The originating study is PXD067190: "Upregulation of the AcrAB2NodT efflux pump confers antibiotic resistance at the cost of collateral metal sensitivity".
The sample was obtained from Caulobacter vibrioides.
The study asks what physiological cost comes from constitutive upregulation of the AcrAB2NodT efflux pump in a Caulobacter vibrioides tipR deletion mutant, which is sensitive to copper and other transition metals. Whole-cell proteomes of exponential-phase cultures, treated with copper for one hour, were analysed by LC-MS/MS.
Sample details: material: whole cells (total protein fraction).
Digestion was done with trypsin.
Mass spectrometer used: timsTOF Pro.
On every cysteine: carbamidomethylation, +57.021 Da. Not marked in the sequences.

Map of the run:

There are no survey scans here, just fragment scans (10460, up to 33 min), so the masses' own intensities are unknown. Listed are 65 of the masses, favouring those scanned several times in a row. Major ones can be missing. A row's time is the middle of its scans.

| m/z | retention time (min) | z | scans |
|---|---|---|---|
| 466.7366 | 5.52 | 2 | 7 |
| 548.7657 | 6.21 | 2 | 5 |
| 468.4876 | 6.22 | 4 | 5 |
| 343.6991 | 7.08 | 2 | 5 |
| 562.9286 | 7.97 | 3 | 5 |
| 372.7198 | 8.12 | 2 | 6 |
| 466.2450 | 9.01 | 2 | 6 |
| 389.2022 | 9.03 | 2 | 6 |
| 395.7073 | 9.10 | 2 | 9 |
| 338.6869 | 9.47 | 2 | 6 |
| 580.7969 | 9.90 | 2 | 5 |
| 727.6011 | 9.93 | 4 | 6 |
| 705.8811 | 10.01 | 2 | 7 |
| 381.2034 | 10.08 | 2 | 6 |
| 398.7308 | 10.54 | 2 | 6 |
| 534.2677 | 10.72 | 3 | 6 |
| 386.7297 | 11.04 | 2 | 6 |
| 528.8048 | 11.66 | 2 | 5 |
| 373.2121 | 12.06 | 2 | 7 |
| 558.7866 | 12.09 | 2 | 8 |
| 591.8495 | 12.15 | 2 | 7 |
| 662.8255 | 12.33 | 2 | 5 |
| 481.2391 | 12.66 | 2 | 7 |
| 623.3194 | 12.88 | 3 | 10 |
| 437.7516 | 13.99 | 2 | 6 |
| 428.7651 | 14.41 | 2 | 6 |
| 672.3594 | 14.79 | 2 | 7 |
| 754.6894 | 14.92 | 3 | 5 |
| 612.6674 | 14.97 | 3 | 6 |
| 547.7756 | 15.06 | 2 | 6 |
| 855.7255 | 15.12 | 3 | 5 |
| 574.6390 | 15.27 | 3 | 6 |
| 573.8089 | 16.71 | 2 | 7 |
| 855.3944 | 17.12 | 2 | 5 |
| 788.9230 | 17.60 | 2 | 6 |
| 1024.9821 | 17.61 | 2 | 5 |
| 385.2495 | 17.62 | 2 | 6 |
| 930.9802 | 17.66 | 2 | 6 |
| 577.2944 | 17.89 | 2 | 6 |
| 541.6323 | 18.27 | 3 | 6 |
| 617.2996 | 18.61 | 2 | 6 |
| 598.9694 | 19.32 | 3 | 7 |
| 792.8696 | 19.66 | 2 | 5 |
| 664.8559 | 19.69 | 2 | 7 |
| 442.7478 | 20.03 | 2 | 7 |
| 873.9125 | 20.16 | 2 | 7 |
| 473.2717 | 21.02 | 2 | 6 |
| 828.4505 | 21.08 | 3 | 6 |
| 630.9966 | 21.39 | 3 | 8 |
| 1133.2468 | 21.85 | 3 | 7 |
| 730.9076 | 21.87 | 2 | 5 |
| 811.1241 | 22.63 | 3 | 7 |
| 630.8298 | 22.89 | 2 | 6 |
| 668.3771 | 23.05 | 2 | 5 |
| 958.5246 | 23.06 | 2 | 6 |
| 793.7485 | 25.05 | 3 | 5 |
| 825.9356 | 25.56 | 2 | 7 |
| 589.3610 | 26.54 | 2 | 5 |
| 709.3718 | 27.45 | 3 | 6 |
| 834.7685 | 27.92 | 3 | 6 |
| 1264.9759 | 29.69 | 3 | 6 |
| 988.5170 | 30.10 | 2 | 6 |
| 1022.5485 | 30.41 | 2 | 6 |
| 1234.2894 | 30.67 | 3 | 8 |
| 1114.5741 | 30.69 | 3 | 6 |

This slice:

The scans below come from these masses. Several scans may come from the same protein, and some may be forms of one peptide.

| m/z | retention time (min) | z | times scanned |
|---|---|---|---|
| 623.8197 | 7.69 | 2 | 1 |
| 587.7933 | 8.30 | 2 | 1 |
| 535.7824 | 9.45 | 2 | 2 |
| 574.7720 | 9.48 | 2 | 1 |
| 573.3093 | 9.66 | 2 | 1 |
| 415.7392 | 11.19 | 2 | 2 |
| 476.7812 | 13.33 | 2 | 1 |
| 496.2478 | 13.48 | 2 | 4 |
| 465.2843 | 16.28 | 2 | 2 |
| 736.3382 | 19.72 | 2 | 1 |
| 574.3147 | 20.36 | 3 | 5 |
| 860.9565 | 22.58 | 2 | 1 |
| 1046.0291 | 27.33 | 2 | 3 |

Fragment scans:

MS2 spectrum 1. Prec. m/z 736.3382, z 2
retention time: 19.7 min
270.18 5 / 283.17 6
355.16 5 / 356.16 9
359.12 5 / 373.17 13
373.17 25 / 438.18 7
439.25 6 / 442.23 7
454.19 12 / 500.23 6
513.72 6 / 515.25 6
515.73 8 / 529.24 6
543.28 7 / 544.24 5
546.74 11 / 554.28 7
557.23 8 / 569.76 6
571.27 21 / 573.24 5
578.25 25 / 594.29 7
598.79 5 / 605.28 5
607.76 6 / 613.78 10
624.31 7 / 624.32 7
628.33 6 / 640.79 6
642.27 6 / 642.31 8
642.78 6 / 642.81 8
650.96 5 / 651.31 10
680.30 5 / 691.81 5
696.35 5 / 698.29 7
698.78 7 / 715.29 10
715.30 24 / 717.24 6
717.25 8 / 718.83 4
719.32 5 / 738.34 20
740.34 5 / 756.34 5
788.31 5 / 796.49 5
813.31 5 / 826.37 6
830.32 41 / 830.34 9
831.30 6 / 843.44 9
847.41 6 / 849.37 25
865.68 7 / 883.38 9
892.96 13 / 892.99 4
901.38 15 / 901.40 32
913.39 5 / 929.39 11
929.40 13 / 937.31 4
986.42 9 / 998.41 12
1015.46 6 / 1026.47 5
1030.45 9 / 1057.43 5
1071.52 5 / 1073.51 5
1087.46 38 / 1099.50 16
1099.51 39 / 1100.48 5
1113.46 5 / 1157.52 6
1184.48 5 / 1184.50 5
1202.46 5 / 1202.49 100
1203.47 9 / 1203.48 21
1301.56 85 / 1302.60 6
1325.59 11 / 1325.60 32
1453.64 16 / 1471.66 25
Peak assignments:
y4: 373.17
y7 +DHL: 738.34
y8 +Y: 901.40
y9 +E: 1030.45
y9++: 515.73
y10 +G: 1087.46
y10++: 544.24
y11 +D: 1202.49
y12 +V: 1301.56
b3 +GIV: 270.18
b5 +DG: 442.23
b6 +E: 571.27
b8 +YD: 849.37
b9 +H: 986.42
b10 +L: 1099.51
b11++ +P: 598.79
b12 +E: 1325.60
b13++ +G: 691.81
y4-H2O: 355.16
y8-H2O: 883.38
y11-H2O: 1184.48
a6: 543.28
a10: 1071.52
parent: 1471.66
Potential peptides:
1. GIVDGEYDHLPEGA 99%
Protein: ATP synthase subunit beta (atpD, Q9A2V9)

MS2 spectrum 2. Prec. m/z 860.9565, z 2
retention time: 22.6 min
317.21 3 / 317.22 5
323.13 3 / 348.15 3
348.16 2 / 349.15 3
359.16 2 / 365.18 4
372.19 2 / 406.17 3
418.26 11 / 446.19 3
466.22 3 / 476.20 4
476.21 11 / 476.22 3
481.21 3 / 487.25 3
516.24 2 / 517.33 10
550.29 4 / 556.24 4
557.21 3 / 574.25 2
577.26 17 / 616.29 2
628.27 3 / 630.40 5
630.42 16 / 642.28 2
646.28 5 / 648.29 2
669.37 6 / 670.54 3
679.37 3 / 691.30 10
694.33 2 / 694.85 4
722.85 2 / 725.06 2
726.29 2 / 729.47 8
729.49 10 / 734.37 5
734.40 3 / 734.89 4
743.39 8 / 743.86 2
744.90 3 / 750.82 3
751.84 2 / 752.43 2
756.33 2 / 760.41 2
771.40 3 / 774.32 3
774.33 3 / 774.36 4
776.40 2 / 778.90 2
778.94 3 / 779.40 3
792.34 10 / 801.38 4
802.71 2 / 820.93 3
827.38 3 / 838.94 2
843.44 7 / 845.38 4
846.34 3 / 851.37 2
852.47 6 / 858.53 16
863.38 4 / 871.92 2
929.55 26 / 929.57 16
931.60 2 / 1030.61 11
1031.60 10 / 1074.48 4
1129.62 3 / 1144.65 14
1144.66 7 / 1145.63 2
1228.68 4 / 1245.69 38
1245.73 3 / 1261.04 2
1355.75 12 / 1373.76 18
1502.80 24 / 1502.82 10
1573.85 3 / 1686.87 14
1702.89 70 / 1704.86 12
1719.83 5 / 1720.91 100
Peak assignments:
y3 +GIK: 317.22
y5 +VT: 517.33
y6 +L: 630.42
y7 +V: 729.49
y8 +E: 858.53
y9 +A: 929.57
y10 +T: 1030.61
y11 +N: 1144.66
y12 +T: 1245.69
y13 +Q: 1373.76
y14 +E: 1502.80
y15 +A: 1573.85
b3 +FAE: 348.16
b4 +Q: 476.21
b5 +T: 577.26
b6 +N: 691.30
b7 +T: 792.34
b8 +A: 863.38
y12-NH3: 1228.68
y13-H2O: 1355.75
y14-NH3++: 743.39
y15-NH3++: 778.90
b7-H2O: 774.33
b8-H2O: 845.38
b10-NH3: 1074.48
parent: 1720.91
internal EQT: 359.16
y15-NH3++ M+1: 779.40
Potential peptides:
1. FAEQTNTAEVLVTGIK 99%
Protein: ATP synthase subunit beta (atpD, Q9A2V9)

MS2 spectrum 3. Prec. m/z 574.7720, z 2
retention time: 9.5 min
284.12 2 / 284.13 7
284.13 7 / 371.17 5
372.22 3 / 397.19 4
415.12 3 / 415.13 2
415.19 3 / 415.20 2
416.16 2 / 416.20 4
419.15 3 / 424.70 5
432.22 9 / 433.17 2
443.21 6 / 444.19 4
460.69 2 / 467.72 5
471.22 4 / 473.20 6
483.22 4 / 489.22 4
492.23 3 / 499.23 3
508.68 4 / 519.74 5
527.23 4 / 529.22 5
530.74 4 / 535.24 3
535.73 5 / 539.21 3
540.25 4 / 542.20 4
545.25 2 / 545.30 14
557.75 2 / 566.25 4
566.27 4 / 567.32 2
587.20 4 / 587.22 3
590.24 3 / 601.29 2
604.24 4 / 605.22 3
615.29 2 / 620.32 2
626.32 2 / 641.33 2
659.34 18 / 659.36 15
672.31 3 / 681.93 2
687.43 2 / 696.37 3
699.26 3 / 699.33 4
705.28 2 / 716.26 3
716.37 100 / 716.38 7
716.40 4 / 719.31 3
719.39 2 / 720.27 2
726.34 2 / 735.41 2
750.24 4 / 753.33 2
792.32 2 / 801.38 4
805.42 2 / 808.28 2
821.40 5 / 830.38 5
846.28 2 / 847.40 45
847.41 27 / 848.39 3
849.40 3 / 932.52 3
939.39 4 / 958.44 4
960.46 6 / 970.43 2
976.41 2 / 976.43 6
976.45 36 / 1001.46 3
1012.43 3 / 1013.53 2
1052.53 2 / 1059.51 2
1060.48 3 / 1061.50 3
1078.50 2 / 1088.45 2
Peak assignments:
y3 +QER: 432.22
y4 +L: 545.30
y6 +GN: 716.37
y7 +M: 847.41
y8 +E: 976.45
b4: 433.17
b6 +GN: 604.24
y3-NH3: 415.20
y5-H2O: 641.33
y7-NH3: 830.38
y8-H2O: 958.44
y9-NH3: 1060.48
y9-NH3++: 530.74
b3-H2O: 284.13
b6-NH3: 587.22
parent-NH3++: 566.25
internal MGNL: 416.20
Potential peptides:
1. ATEMGNLQER 99%
Protein: ATP synthase subunit beta (atpD, Q9A2V9)

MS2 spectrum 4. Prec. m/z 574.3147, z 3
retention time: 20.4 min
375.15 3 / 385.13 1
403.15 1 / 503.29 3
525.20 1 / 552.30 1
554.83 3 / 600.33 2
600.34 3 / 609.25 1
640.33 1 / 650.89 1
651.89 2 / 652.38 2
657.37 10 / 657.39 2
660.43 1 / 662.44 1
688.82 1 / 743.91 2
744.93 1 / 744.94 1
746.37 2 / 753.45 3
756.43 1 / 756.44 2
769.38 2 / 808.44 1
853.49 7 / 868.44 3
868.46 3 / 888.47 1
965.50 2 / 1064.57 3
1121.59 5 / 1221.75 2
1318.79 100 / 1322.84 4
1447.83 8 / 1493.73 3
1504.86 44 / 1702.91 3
Peak assignments:
y5: 503.29
y6 +P: 600.34
y7 +G: 657.37
y8 +V: 756.43
y9 +P: 853.49
y11++ +RV: 554.83
y12 +I: 1221.75
y13 +P: 1318.79
y14 +E: 1447.83
y15 +G: 1504.86
b4: 403.15
b7 +PIR: 769.38
b8 +V: 868.44
b9 +P: 965.50
b10 +V: 1064.57
b11 +G: 1121.59
y7-NH3: 640.33
y13-H2O++: 650.89
b4-H2O: 385.13
b11-H2O++: 552.30
Potential peptides:
1. DTGEPIRVPVGPGTLGR 99%
Protein: ATP synthase subunit beta (atpD, Q9A2V9)

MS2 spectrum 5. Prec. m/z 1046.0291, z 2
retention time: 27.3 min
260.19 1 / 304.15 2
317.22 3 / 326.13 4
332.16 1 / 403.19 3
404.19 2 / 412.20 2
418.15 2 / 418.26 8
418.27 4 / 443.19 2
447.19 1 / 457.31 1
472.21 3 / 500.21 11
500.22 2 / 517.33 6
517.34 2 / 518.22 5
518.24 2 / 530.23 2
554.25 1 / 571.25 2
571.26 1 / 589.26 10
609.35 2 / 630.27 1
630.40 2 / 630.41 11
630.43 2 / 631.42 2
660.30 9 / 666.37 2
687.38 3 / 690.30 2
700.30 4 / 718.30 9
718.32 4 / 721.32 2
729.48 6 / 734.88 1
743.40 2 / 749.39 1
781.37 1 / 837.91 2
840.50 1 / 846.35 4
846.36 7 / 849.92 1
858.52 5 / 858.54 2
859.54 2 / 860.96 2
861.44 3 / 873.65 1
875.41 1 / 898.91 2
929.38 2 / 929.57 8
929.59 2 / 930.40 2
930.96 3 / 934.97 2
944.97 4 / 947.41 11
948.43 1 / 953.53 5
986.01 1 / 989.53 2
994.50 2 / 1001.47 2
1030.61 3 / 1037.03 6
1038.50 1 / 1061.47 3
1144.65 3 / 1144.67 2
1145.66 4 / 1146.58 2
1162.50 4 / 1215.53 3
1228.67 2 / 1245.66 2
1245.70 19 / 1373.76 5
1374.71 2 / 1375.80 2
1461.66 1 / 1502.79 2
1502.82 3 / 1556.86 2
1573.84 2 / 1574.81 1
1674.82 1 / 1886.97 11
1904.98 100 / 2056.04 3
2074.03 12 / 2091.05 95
Relative to scan 2, this peptide measures about 370.15 Da heavier. Shared peaks include scan 2's y8, y9, y10, y11, y12, y13, y14 and y15. Shifted by that mass: that scan's b3 to 718.30 (b7 here), b4 to 846.36 (b8 here), b5 to 947.41 (b9 here), b6 to 1061.47 (b10 here), b7 to 1162.50 (b11 here).
Peak assignments:
y2 +IK: 260.19
y3 +G: 317.22
y4 +T: 418.26
y5 +V: 517.33
y6 +L: 630.43
y7 +V: 729.48
y8 +E: 858.54
y9 +A: 929.57
y10 +T: 1030.61
y11 +N: 1144.65
y12 +T: 1245.70
y13 +Q: 1373.76
y13++: 687.38
y14 +E: 1502.82
y15 +A: 1573.84
y16++ +F: 860.96
y18 +PS: 1904.98
b5: 518.22
b6 +A: 589.26
b7 +E: 718.30
b8 +Q: 846.36
b9 +T: 947.41
b10 +N: 1061.47
b11 +T: 1162.50
b14 +AEV: 1461.66
y12-NH3: 1228.67
y14-NH3++: 743.40
y18-H2O: 1886.97
b5-H2O: 500.21
b6-H2O: 571.25
b7-H2O: 700.30
b9-H2O: 929.38
b12-H2O: 1215.53
a7: 690.30
parent-H2O++: 1037.03
parent: 2091.05
internal PSF: 332.16
internal APSF: 403.19
internal PSFAEQ: 660.30
y8 M+1: 859.54
y11 M+1: 1145.66
Potential peptides:
1. DAPSFAEQTNTAEVLVTGIK 99%
Protein: ATP synthase subunit beta (atpD, Q9A2V9)

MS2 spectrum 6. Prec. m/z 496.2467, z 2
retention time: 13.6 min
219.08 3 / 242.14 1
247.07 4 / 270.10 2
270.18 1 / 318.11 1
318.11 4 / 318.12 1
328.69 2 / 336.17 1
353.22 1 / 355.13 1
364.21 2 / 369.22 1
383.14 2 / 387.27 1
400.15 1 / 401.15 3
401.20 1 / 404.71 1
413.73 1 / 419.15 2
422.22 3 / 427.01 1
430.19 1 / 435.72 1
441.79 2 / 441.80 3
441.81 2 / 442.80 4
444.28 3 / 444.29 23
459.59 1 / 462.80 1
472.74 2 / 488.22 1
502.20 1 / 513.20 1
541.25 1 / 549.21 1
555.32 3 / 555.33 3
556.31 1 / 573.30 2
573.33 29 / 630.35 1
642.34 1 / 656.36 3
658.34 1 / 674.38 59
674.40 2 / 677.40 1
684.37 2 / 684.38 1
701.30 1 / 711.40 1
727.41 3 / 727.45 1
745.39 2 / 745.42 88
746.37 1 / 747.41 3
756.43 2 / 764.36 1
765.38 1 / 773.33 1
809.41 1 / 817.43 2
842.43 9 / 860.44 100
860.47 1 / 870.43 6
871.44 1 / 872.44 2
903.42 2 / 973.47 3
Peak assignments:
y3 +LVR: 387.27
y4 +G: 444.29
y5 +E: 573.33
y6 +T: 674.38
y7 +A: 745.42
y8 +D: 860.44
b2 +MD: 247.07
b3 +A: 318.11
y5-H2O: 555.32
y5-NH3: 556.31
y6-H2O: 656.36
y6-H2O++: 328.69
y7-H2O: 727.41
y7-H2O++: 364.21
y8-H2O: 842.43
y8-NH3++: 422.22
b4-H2O: 401.15
a2: 219.08
internal GLV: 270.18
internal TEGL: 401.20
Potential peptides:
1. MDATEGLVR 99%
Protein: ATP synthase subunit beta (atpD, Q9A2V9)

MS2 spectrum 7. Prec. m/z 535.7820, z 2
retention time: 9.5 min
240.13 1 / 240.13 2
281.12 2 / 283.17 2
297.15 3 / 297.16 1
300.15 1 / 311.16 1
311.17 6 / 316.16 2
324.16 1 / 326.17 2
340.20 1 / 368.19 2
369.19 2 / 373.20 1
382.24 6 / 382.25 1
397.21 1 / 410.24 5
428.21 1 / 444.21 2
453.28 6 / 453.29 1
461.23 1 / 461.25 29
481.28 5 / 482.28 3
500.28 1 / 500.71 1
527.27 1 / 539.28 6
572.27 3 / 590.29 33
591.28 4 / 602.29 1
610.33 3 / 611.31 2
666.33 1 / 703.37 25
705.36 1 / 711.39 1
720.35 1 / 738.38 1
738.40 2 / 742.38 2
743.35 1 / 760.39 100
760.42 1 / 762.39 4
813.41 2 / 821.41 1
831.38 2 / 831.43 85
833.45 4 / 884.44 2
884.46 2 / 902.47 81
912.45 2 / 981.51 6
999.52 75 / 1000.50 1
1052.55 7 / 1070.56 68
Peak assignments:
y5: 461.25
y6 +E: 590.29
y7 +L: 703.37
y8 +G: 760.39
y9 +A: 831.43
y10 +A: 902.47
y11 +P: 999.52
b3 +APA: 240.13
b4 +A: 311.17
b5 +G: 368.19
b6 +L: 481.28
b9 +EGA: 738.38
y3-NH3: 316.16
y6-H2O: 572.27
y8-H2O: 742.38
y10-H2O: 884.46
y11-H2O: 981.51
b10-H2O: 821.41
a5: 340.20
a6: 453.28
parent-NH3++: 527.27
parent: 1070.56
internal PAAG: 297.15
internal PAAGL: 410.24
internal PAAGLE: 539.28
Potential peptides:
1. APAAGLEGATGR 99%
Protein: ATP synthase subunit beta (atpD, Q9A2V9)

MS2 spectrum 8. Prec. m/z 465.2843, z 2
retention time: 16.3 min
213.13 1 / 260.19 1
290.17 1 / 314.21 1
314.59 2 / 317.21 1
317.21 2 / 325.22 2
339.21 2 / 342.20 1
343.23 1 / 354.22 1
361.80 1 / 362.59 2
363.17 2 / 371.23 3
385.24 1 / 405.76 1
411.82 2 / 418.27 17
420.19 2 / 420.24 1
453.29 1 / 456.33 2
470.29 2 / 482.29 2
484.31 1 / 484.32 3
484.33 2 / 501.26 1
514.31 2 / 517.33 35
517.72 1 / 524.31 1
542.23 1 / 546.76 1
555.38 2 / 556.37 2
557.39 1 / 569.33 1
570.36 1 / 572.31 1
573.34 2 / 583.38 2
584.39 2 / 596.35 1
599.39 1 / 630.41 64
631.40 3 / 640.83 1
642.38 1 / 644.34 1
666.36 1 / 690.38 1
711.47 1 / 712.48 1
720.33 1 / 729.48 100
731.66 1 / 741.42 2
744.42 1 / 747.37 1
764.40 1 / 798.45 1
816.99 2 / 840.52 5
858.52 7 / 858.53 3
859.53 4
Relative to scan 2, the neutral mass is about 791.34 Da lighter. The peaks in common include that scan's y5, y6, y7 and y8.
Peak assignments:
y2 +IK: 260.19
y4 +TG: 418.27
y5 +V: 517.33
y6 +L: 630.41
y7 +V: 729.48
y8 +E: 858.53
y7-H2O: 711.47
y8-H2O: 840.52
internal LVT: 314.21
internal EVL: 342.20
internal LVTG: 371.23
Potential peptides:
1. AEVLVTGIK 99%
Protein: ATP synthase subunit beta (atpD, Q9A2V9)

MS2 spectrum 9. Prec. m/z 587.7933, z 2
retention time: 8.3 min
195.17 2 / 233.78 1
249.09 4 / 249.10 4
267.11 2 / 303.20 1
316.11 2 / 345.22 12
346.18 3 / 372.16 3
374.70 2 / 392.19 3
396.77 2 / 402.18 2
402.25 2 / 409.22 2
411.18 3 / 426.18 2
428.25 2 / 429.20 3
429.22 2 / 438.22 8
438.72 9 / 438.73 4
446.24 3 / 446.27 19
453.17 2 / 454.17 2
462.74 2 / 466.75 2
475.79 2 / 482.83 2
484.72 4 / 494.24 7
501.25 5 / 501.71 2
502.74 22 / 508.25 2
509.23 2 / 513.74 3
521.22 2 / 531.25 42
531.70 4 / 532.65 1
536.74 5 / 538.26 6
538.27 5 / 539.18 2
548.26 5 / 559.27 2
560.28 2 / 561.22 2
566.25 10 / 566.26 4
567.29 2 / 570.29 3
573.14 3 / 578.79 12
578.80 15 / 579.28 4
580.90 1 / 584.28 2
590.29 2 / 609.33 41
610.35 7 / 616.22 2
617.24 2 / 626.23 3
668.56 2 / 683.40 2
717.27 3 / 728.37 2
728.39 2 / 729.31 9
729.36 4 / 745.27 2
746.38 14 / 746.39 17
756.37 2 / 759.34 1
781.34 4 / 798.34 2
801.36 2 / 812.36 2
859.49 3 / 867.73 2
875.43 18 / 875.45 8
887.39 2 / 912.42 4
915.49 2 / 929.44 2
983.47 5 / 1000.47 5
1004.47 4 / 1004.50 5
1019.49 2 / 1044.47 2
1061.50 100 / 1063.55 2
Peak assignments:
y3 +VAR: 345.22
y4 +T: 446.27
y5 +Y: 609.33
y6 +H: 746.39
y7 +E: 875.43
y7++: 438.22
y8 +E: 1004.47
y8++: 502.74
y9 +G: 1061.50
y9++: 531.25
b4: 429.20
b5 +H: 566.26
b6 +Y: 729.31
b8 +TV: 929.44
b9 +A: 1000.47
y4-H2O: 428.25
y6-H2O: 728.39
y6-NH3: 729.36
y7-H2O++: 429.22
y8-NH3++: 494.24
y9-NH3: 1044.47
b4-H2O: 411.18
b7-H2O: 812.36
parent-H2O++: 578.79
parent-NH3++: 579.28
internal EH-H2O: 249.10
internal EH: 267.11
internal GEE: 316.11
internal HYT: 402.18
internal GEEH: 453.17
y7++ M+1: 438.72
Potential peptides:
1. IGEEHYTVAR 99%
Protein: ATP synthase subunit beta (atpD, Q9A2V9)

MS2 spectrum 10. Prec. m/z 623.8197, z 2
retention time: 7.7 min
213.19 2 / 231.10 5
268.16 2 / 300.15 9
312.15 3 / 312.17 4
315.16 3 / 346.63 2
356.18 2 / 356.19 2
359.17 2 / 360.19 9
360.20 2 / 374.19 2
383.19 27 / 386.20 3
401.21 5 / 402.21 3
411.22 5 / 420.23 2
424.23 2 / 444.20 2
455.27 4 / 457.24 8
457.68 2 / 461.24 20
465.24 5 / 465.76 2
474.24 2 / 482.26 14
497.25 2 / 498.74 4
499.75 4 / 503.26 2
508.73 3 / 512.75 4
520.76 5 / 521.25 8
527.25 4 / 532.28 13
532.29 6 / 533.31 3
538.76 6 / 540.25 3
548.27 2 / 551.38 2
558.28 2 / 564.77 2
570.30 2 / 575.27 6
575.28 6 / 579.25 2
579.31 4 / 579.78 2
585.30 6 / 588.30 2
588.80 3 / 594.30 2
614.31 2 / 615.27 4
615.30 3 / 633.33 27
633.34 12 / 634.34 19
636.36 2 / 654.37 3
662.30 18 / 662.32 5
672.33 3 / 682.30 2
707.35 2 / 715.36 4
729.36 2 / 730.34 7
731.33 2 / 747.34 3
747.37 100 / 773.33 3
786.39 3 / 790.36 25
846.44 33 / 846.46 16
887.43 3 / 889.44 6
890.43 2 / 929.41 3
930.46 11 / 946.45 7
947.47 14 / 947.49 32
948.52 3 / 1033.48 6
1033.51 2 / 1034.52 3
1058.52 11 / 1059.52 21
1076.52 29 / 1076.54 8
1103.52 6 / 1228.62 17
Peak assignments:
y3 +GQR: 360.20
y4 +T: 461.24
y5 +A: 532.28
y6 +T: 633.33
y7 +N: 747.37
y7++: 374.19
y8 +V: 846.44
y9 +T: 947.49
y9++: 474.24
y10 +E: 1076.54
y10++: 538.76
y11++ +V: 588.30
b3 +AVE: 300.15
b4 +T: 401.21
b6 +VN: 614.31
b7 +T: 715.36
b8 +A: 786.39
b9 +T: 887.43
y7-H2O: 729.36
y7-NH3: 730.34
y9-NH3: 930.46
y9-H2O++: 465.24
y10-H2O: 1058.52
y10-NH3: 1059.52
y11-H2O++: 579.31
y11-NH3++: 579.78
b4-H2O: 383.19
b5-H2O: 482.26
parent-NH3++: 615.30
internal ET: 231.10
y11++ M+1: 588.80
Potential peptides:
1. AVETVNTATGQR 99%
Protein: ATP synthase subunit beta (atpD, Q9A2V9)

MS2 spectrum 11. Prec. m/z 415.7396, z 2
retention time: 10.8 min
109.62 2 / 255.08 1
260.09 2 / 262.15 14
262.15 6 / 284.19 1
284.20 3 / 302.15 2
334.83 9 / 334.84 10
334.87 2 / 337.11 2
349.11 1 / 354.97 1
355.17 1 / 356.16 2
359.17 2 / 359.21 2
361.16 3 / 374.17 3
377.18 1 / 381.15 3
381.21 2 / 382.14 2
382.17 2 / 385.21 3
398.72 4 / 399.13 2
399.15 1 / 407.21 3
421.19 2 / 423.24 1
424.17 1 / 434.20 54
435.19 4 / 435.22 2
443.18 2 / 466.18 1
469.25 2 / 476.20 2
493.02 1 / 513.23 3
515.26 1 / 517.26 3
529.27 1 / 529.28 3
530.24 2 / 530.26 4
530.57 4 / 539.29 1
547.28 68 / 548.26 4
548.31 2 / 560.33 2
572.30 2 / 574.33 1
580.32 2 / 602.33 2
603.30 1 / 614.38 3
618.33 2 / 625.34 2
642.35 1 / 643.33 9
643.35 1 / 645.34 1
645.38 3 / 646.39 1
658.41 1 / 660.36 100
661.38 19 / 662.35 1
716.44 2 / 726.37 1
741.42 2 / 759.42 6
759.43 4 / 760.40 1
Peak assignments:
y2 +SR: 262.15
y3 +D: 377.18
y4 +G: 434.20
y5 +I: 547.28
y6 +I: 660.36
y7 +V: 759.43
b3 +AVI: 284.20
y3-H2O: 359.17
y5-H2O: 529.28
y5-NH3: 530.26
y6-H2O: 642.35
y6-NH3: 643.33
y7-H2O: 741.42
internal GDS: 260.09
Potential peptides:
1. AVIIGDSR 99%
Protein: Glu/Leu/Phe/Val dehydrogenase (CA606_03060, A0A290MHC6)

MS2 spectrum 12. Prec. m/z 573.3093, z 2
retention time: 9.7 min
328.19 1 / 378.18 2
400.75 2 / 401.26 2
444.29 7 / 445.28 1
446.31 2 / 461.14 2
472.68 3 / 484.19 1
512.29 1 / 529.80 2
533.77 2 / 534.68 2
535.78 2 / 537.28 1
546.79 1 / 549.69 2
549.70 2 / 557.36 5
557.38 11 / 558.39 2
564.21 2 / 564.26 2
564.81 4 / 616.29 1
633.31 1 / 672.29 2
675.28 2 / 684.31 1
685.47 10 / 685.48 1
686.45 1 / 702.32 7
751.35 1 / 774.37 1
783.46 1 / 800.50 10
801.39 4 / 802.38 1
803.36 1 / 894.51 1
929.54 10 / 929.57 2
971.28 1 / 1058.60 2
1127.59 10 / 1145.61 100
Peak assignments:
y4: 444.29
y5 +L: 557.38
y6 +K: 685.47
y7 +D: 800.50
y7++: 400.75
y8 +E: 929.54
y9 +E: 1058.60
y9++: 529.80
b6: 702.32
b7 +V: 801.39
y3-NH3: 328.19
y7-NH3: 783.46
b6-H2O: 684.31
parent-NH3++: 564.81
parent: 1145.61
Potential peptides:
1. SEEDKLVVAR 99%
Protein: ATP synthase subunit beta (atpD, Q9A2V9)

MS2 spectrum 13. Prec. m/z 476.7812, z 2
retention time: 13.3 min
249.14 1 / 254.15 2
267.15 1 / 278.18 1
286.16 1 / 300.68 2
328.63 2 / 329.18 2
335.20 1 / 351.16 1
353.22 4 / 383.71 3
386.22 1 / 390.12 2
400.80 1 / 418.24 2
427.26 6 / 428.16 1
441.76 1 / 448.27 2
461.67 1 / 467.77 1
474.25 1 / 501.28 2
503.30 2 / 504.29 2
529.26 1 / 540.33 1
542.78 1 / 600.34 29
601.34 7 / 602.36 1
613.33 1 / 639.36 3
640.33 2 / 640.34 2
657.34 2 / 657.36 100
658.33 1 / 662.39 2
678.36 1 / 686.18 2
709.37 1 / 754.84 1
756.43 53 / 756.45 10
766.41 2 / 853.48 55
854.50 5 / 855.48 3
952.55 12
Relative to scan 4, this peptide measures about 768.37 Da lighter. The peaks in common include that scan's y5, y6, y7, y8 and y9. Shifted by that mass: that scan's b11 to 353.22 (b4 here).
Peak assignments:
y5: 503.30
y6 +P: 600.34
y6++: 300.68
y7 +G: 657.36
y7++: 329.18
y8 +V: 756.43
y9 +P: 853.48
b4: 353.22
y7-NH3: 640.34
y9-H2O++: 418.24
b3-H2O: 278.18
parent-H2O++: 467.77
parent: 952.55
internal PVG: 254.15
Potential peptides:
1. VPVGPGTLGR 99%
Protein: ATP synthase subunit beta (atpD, Q9A2V9)

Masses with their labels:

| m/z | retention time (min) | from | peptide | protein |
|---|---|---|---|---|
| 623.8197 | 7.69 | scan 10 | AVETVNTATGQR | atpD |
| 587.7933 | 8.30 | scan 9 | IGEEHYTVAR | atpD |
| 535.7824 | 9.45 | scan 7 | APAAGLEGATGR | atpD |
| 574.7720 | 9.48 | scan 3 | ATEMGNLQER | atpD |
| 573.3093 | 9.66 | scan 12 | SEEDKLVVAR | atpD |
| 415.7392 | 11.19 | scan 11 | AVIIGDSR | Glu/Leu/Phe/Val dehydrogenase (A0A290MHC6) |
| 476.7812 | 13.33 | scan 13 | VPVGPGTLGR | atpD |
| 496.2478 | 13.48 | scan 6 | MDATEGLVR | atpD |
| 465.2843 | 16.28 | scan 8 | AEVLVTGIK | atpD |
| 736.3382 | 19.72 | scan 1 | GIVDGEYDHLPEGA | atpD |
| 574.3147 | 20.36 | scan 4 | DTGEPIRVPVGPGTLGR | atpD |
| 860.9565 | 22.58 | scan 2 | FAEQTNTAEVLVTGIK | atpD |
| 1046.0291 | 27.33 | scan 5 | DAPSFAEQTNTAEVLVTGIK | atpD |

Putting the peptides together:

- Scans 1, 2, 3, 4, 5, 6, 7, 8, 9, 10, 12 and 13: 12 peptides of ATP synthase subunit beta (atpD, Q9A2V9). These scans cover residues 55-66, 89-100, 119-127, 133-149, 175-194, 348-357, 425-434, 459-468 and 505-518 of its 539 residues.